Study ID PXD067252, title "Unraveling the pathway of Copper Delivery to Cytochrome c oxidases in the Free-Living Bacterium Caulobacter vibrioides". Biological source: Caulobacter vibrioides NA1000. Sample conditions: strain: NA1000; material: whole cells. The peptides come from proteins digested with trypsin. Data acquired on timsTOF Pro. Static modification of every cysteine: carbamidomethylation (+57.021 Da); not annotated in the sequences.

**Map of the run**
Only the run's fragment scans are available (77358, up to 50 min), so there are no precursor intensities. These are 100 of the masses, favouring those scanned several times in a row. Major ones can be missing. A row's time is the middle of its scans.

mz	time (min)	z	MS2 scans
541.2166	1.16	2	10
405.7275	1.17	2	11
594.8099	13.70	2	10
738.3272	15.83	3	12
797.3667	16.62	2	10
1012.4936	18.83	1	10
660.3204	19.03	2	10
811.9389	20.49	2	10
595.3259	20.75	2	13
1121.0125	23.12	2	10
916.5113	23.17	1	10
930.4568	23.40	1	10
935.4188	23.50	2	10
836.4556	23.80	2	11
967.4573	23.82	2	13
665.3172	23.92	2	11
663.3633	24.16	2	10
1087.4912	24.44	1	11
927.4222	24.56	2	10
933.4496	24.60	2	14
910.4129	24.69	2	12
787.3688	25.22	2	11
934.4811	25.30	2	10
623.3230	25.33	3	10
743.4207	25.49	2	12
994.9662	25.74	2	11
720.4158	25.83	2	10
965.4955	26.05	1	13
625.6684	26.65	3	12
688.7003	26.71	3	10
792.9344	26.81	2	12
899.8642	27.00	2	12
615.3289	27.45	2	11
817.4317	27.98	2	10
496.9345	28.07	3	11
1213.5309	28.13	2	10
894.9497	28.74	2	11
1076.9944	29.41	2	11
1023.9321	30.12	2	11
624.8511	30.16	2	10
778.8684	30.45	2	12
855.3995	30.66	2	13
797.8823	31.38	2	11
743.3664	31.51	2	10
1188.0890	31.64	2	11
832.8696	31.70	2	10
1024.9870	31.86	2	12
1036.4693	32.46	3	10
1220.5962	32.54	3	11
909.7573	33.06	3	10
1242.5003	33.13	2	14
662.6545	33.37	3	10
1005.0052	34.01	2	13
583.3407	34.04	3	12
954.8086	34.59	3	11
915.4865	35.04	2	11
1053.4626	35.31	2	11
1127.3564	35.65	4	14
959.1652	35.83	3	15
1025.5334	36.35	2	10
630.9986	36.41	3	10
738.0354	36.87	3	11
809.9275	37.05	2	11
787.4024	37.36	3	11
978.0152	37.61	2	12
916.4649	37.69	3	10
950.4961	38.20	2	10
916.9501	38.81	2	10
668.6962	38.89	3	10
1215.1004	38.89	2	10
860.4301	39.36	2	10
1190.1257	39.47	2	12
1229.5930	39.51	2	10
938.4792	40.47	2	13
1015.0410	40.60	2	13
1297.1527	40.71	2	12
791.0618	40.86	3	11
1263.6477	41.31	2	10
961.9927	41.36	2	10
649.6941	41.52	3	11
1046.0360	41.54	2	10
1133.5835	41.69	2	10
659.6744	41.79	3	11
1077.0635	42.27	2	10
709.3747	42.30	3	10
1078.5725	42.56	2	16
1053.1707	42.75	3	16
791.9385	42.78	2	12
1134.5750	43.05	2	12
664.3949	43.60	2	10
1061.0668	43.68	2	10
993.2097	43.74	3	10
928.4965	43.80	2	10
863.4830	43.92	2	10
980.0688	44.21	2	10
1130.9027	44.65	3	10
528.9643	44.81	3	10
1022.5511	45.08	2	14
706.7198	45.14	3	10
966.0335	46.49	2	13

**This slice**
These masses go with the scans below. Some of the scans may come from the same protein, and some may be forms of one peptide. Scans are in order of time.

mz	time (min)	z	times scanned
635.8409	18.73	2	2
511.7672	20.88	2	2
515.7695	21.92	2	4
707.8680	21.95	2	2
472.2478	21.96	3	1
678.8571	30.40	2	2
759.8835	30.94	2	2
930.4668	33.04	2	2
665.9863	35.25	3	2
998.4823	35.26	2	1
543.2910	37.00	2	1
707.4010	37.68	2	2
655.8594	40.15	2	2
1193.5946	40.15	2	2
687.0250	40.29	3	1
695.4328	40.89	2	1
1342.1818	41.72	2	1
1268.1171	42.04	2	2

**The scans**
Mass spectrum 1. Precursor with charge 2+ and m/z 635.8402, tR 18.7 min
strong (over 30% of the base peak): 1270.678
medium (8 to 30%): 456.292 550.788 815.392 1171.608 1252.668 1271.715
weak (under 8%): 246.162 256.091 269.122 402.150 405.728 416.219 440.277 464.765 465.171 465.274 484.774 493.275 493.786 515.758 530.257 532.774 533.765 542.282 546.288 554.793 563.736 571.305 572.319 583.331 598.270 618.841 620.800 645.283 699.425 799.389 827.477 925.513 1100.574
Interpreted peaks: none
Suggested sequence: unassigned

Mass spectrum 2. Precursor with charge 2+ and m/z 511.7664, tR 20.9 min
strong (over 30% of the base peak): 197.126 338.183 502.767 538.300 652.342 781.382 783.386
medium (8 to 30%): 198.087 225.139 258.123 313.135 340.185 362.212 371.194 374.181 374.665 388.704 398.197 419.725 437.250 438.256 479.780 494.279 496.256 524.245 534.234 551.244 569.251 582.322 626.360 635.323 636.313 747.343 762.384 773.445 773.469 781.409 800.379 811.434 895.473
Interpreted peaks:
338.183,y2
371.194,b3
437.250,y3
502.767,prec-18^2
538.300,y4
569.251,b5-17
635.323,y5-17
652.342,y5
781.382,y6
Suggested sequence: QLENTVYR (confidence 0.99)
Source protein: DNA-binding transcriptional regulator NtrC (tacA, A0A0H3CC96)

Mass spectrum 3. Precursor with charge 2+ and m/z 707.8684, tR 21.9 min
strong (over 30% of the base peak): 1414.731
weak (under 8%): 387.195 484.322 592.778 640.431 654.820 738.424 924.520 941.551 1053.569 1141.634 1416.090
Interpreted peaks:
484.322,y4
640.431,y5
738.424,y6-17
924.520,y8-17
941.551,y8
1053.569,y9-17
1141.634,y10
1414.731,prec
Suggested sequence: SGEAESVDRPVLR (confidence 0.90)
Source protein: Lipoprotein (CCNA_01657, A0A0H3C8L9)

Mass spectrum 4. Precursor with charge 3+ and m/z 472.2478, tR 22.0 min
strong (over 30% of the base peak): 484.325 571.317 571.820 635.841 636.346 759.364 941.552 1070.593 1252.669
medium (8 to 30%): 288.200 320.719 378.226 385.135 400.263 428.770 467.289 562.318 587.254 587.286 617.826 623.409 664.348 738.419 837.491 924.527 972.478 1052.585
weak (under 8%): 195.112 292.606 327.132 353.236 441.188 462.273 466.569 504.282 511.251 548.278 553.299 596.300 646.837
Interpreted peaks:
288.200,y2
320.719,y5^2
327.132,b4-18
378.226,y6^2
462.273,y8-18^2
466.569,prec-17^3
467.289,y4-17
484.325,y4
562.318,y10-18^2
571.317,y10^2
571.820,y10^2 isotope
623.409,y5-17
635.841,y11^2
636.346,y11^2 isotope
664.348,y12^2
738.419,y6-17
837.491,y7-17
924.527,y8-17
941.552,y8
1052.585,y9-18
1070.593,y9
1252.669,y11-18
Suggested sequence: SGEAESVDRPVLR (confidence 0.99)
Source protein: Lipoprotein (CCNA_01657, A0A0H3C8L9)

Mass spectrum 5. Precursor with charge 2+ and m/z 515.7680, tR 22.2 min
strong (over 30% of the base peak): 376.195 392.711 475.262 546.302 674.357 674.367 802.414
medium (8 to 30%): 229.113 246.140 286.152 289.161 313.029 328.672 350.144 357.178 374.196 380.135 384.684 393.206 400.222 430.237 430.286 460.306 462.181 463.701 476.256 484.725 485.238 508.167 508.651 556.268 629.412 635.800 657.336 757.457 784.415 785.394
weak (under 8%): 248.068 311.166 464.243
Interpreted peaks:
289.161,y3
328.672,y7-18^2
357.178,b3
376.195,y4
392.711,y8-18^2
393.206,y8-17^2
475.262,y5
485.238,b4
546.302,y6
556.268,b5
657.336,y7-17
674.357,y7
784.415,y8-18
785.394,y8-17
802.414,y8
Suggested sequence: DLQQAVSGGR (confidence 0.99)
Source protein: DNA-binding transcriptional regulator NtrC (tacA, A0A0H3CC96)

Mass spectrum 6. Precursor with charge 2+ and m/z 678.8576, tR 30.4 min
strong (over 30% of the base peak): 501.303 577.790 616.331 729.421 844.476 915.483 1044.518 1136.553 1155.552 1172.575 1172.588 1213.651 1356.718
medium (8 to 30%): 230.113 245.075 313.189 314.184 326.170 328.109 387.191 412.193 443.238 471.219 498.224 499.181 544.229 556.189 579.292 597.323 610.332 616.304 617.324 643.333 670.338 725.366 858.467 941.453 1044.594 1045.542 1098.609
Interpreted peaks:
313.189,b3
326.170,IDP internal
501.303,y5
577.790,y11-18^2
616.331,y6
643.333,y12^2
670.338,prec-17^2
729.421,y7
858.467,y8
915.483,y9
1044.518,y10
1155.552,y11-17
1172.575,y11
Suggested sequence: ALQEGEIDPIGSK (confidence 0.99)
Source protein: DNA-binding transcriptional regulator NtrC (tacA, A0A0H3CC96)

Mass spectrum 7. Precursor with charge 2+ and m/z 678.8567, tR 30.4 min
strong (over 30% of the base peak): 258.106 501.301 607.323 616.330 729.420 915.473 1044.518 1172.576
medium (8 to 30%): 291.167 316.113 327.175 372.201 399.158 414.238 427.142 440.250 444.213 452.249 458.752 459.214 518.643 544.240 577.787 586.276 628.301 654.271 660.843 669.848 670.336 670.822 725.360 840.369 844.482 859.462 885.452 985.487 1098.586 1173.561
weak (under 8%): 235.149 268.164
The same precursor as scan 6 and at about the same time. Shared peaks include that scan's y5, y6, y7, y9, y10 and y11.
Interpreted peaks:
258.106,QE internal
268.164,PIG internal
291.167,y3
316.113,EGE internal
501.301,y5
577.787,y11-18^2
616.330,y6
628.301,b6
669.848,prec-18^2
670.336,prec-17^2
729.420,y7
915.473,y9
1044.518,y10
1172.576,y11
Suggested sequence: ALQEGEIDPIGSK (confidence 0.99)
Source protein: DNA-binding transcriptional regulator NtrC (tacA, A0A0H3CC96)

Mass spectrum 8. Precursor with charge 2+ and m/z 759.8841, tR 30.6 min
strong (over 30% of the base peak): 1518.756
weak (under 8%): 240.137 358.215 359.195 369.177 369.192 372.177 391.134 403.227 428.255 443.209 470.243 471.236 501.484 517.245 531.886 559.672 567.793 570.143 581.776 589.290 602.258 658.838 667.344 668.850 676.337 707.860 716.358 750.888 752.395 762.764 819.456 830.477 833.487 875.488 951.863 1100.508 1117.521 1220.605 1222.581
Interpreted peaks:
369.177,b4-17
403.227,y3
517.245,b5
589.290,y5
658.838,y12-17^2
667.344,y12^2
750.888,prec-18^2
830.477,y7
1220.605,y11
1518.756,prec
Suggested sequence: NALSMGDLKGEVER (confidence 0.90)
Source protein: DNA-binding transcriptional regulator NtrC (tacA, A0A0H3CC96)

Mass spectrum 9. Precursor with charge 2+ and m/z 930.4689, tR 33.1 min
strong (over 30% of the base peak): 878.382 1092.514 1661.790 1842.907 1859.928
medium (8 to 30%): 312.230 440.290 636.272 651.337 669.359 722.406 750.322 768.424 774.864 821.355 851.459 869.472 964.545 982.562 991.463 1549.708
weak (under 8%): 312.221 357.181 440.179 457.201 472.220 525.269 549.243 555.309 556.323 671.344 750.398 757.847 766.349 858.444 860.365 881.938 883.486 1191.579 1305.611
Interpreted peaks:
312.230,b3
440.290,b4
457.201,QDNV internal
549.243,y4
555.309,b5
636.272,y5
651.337,b6-18
669.359,b6
750.322,y6
766.349,y14-17^2
768.424,b7
774.864,y14^2
821.355,y7
851.459,b8-18
860.365,y8-18
869.472,b8
878.382,y8
964.545,b9-18
982.562,b9
991.463,y9
1092.514,y10
1191.579,y11
1305.611,y12
1661.790,y15
1859.928,prec
Suggested sequence: VVIQDNVTLGANSCVDR (confidence 0.99)
Source protein: UDP-3-O-acylglucosamine N-acyltransferase (lpxD, B8GWR3)

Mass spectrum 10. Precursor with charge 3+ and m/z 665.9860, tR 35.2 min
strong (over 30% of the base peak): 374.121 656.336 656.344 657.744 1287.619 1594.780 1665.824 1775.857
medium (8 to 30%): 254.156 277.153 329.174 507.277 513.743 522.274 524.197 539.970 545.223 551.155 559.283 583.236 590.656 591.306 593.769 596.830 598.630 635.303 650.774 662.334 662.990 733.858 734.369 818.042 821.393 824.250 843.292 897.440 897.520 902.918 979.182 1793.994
Interpreted peaks:
559.283,y5
598.630,y16^3
656.336,y6
733.858,y12^2
897.440,y16^2
897.520,y8
902.918,b17-17^2
1594.780,y14
1665.824,y15
1775.857,y16-18
Suggested sequence: AMQAGACDFFIKPASPER (confidence 0.90)
Source protein: DNA-binding transcriptional regulator NtrC (tacA, A0A0H3CC96)

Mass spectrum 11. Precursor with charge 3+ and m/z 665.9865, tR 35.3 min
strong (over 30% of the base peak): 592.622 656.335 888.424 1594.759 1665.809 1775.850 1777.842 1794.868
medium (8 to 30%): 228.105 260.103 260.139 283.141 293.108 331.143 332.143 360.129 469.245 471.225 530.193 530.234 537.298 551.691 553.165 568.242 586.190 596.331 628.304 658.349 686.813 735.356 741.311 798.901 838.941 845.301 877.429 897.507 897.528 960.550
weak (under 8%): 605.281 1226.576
The same precursor as scan 10 and at about the same time. Shared peaks include that scan's y6, y8, y14 and y15.
Interpreted peaks:
331.143,b3
471.225,y4-17
530.234,b6
596.331,y10^2
656.335,y6
888.424,y16-18^2
897.507,y8
1594.759,y14
1665.809,y15
1775.850,y16-18
Suggested sequence: AMQAGACDFFIKPASPER (confidence 0.90)
Source protein: DNA-binding transcriptional regulator NtrC (tacA, A0A0H3CC96)

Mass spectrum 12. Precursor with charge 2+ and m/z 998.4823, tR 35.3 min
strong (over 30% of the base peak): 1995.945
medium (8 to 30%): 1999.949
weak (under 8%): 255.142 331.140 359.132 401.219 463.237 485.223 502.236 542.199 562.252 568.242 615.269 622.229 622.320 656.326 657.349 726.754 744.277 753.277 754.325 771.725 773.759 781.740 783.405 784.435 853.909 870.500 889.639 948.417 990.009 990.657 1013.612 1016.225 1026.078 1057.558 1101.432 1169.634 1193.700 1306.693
Interpreted peaks:
331.140,b3
401.219,y3
656.326,y6
784.435,y7
1306.693,y11
1995.945,prec
Suggested sequence: AMQAGACDFFIKPASPER (confidence 0.90)
Source protein: DNA-binding transcriptional regulator NtrC (tacA, A0A0H3CC96)

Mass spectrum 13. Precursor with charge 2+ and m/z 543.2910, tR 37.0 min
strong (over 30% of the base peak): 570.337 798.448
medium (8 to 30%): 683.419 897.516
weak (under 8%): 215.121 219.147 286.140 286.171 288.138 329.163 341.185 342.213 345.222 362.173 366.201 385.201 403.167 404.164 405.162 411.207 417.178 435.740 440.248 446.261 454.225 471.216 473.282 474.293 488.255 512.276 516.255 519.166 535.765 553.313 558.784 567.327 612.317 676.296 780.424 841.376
Interpreted peaks:
288.138,b3
342.213,y6^2
345.222,y3
403.167,b4
473.282,y4
488.255,a5
516.255,b5
553.313,y5-17
570.337,y5
683.419,y6
798.448,y7
897.516,y8
Suggested sequence: GMVDLPQLGR (confidence 0.99)
Source protein: UDP-3-O-acylglucosamine N-acyltransferase (lpxD, B8GWR3)

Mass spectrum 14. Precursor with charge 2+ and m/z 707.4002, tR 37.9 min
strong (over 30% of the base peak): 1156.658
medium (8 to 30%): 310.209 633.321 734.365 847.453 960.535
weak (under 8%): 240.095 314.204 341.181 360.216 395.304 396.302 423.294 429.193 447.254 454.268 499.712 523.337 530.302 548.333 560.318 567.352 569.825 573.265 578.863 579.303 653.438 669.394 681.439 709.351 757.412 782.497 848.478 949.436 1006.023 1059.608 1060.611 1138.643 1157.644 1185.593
Interpreted peaks:
423.294,IPVL internal
447.254,y5
454.268,b5
530.302,y11^2
567.352,b6
569.825,y12-18^2
633.321,y7
734.365,y8
847.453,y9
960.535,y10
1059.608,y11
1138.643,y12-18
1156.658,y12
Suggested sequence: SGIPVLITGESGVGK (confidence 0.99)
Source protein: DNA-binding transcriptional regulator NtrC (tacA, A0A0H3CC96)

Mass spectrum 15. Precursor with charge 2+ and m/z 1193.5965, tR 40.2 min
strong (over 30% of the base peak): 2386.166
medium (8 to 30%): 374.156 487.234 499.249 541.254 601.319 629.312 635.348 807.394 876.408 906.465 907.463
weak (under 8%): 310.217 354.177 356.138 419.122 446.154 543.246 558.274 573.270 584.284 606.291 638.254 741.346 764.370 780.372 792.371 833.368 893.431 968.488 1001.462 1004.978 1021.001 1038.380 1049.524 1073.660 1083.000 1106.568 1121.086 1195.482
Interpreted peaks:
356.138,b3-18
374.156,b3
487.234,b4
541.254,b5-17
558.274,b5
629.312,b6
635.348,y7
792.371,b7
807.394,y9
876.408,b8-17
893.431,b8
906.465,y10
1049.524,b10
1106.568,y12
2386.166,prec
Suggested sequence: NCVLAAYTGVSGSTVVGDGVAFGGK (confidence 0.90)
Source protein: UDP-3-O-acylglucosamine N-acyltransferase (lpxD, B8GWR3)

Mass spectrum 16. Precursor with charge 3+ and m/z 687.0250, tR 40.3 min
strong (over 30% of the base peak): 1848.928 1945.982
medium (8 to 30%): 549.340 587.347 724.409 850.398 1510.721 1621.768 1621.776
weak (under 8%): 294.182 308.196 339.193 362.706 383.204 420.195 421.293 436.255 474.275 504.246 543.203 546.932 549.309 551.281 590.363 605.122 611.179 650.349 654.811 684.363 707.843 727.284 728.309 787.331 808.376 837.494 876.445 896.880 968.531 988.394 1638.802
Interpreted peaks:
294.182,y5^2
308.196,b3
362.706,y6^2
436.255,PPLQ internal
474.275,y4
543.203,PDSDQ internal
549.340,b5
551.281,PLQPD internal
587.347,y5
724.409,y6
837.494,y7
876.445,y15^2
968.531,y8
1510.721,y13
1621.768,y14-17
1638.802,y14
1848.928,y16
1945.982,y17
Suggested sequence: LPPLQPDSDQMLHLDALR (confidence 0.99)
Source protein: Acyltransferase family protein (CCNA_02906, A0A0H3CBT7)

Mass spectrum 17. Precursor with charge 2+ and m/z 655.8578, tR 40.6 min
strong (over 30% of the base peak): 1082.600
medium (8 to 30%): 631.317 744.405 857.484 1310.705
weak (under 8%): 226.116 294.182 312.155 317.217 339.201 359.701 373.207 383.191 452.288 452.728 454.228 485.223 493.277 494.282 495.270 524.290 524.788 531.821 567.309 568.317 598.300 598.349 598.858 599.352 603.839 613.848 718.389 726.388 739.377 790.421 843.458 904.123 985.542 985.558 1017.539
Interpreted peaks:
226.116,PQ internal
294.182,y2
339.201,LPQ internal
452.288,LPQI internal
454.228,b4
493.277,y8^2
567.309,b5
598.349,y10^2
631.317,y5
718.389,PQIIHE internal
726.388,y6-18
744.405,y6
857.484,y7
985.542,y8
1017.539,b9
1082.600,y9
1310.705,prec
Suggested sequence: DLPQIIHEAFK (confidence 0.99)
Source protein: Acetolactate synthase (CCNA_02185, A0A0H3CA17)

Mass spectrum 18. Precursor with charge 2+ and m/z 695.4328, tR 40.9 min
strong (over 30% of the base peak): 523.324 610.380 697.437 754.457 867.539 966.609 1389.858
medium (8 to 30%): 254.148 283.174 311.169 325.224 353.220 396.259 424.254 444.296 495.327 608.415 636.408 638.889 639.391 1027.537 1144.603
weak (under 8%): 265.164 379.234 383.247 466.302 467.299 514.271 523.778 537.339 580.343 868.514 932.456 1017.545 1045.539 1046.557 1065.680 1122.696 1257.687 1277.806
Interpreted peaks:
254.148,PGV internal
311.169,GPGV internal
353.220,PGVV internal
396.259,a5
424.254,b5
444.296,y4
466.302,PGVVI internal
495.327,a6
523.324,b6
608.415,a7
610.380,y13^2
636.408,b7
638.889,y14^2
639.391,y14^2 isotope
697.437,y7
754.457,y8
867.539,y9
966.609,y10
1065.680,y11
1122.696,y12
1389.858,prec
Suggested sequence: IGPGVVIGPGVVIGR (confidence 0.99)
Source protein: UDP-3-O-acylglucosamine N-acyltransferase (lpxD, B8GWR3)

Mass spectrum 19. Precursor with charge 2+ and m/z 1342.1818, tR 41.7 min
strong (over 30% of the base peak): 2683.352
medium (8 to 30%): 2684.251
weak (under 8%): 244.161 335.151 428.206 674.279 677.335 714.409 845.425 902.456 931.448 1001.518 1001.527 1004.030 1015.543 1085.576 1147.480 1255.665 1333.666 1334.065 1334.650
Interpreted peaks:
335.151,y2
677.335,y5
845.425,y7
902.456,y8
1001.518,y9
1333.666,prec-17^2
2683.352,prec
Suggested sequence: IAAGEVIGCLATSEGPGVVGPATLQCR (confidence 0.60) or something unlisted (confidence 0.40)
Source protein: Acyl-CoA dehydrogenase, short-chain specific (CCNA_02564, A0A0H3CA38), if the peptide is right

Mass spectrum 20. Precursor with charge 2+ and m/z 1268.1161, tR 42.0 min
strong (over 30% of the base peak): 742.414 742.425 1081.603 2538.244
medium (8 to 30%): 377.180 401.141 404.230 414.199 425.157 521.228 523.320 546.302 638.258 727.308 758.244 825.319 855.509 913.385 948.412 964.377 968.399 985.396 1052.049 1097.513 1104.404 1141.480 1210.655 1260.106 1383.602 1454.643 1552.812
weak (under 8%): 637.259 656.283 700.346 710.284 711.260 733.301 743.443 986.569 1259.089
Interpreted peaks:
404.230,y4
414.199,ALND internal
546.302,y6
638.258,b6-18
710.284,b7-17
727.308,b7
742.425,y8
855.509,y9
913.385,b8
1081.603,y11
1097.513,b10
1383.602,b13
1454.643,b14
Suggested sequence: SNAYYGAWALNDGAPELPVAASAAR (confidence 0.90)
Source protein: Acyl-CoA dehydrogenase, short-chain specific (CCNA_02564, A0A0H3CA38)

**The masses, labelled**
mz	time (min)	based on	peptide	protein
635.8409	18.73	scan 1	unknown	-
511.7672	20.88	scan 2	QLENTVYR	tacA
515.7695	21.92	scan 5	DLQQAVSGGR	tacA
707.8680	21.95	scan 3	SGEAESVDRPVLR	Lipoprotein (A0A0H3C8L9)
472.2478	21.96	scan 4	SGEAESVDRPVLR	Lipoprotein (A0A0H3C8L9)
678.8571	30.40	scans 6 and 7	ALQEGEIDPIGSK	tacA
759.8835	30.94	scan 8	NALSMGDLKGEVER	tacA
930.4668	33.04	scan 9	VVIQDNVTLGANSCVDR	lpxD
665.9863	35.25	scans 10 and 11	AMQAGACDFFIKPASPER	tacA
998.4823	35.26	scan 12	AMQAGACDFFIKPASPER	tacA
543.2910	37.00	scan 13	GMVDLPQLGR	lpxD
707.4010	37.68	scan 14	SGIPVLITGESGVGK	tacA
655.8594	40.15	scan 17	DLPQIIHEAFK	Acetolactate synthase (A0A0H3CA17)
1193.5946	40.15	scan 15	NCVLAAYTGVSGSTVVGDGVAFGGK	lpxD
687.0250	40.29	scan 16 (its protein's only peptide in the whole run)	LPPLQPDSDQMLHLDALR	Acyltransferase family protein (A0A0H3CBT7) (rests on one peptide)
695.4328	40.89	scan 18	IGPGVVIGPGVVIGR	lpxD
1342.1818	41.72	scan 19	IAAGEVIGCLATSEGPGVVGPATLQCR (uncertain)	Acyl-CoA dehydrogenase, short-chain specific (A0A0H3CA38), if the peptide is right
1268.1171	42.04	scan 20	SNAYYGAWALNDGAPELPVAASAAR	Acyl-CoA dehydrogenase, short-chain specific (A0A0H3CA38)

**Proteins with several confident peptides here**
- Scans 2, 5, 6, 7, 8, 10, 11, 12 and 14: 6 peptides of DNA-binding transcriptional regulator NtrC (tacA, A0A0H3CC96). These scans cover residues 93-110, 117-130, 164-178, 259-271, 287-296 and 363-370 of its 488 residues.
- Scans 9, 13, 15 and 18: 4 peptides of UDP-3-O-acylglucosamine N-acyltransferase (lpxD, B8GWR3). These scans cover residues 146-160, 200-226 and 255-279 of its 339 residues.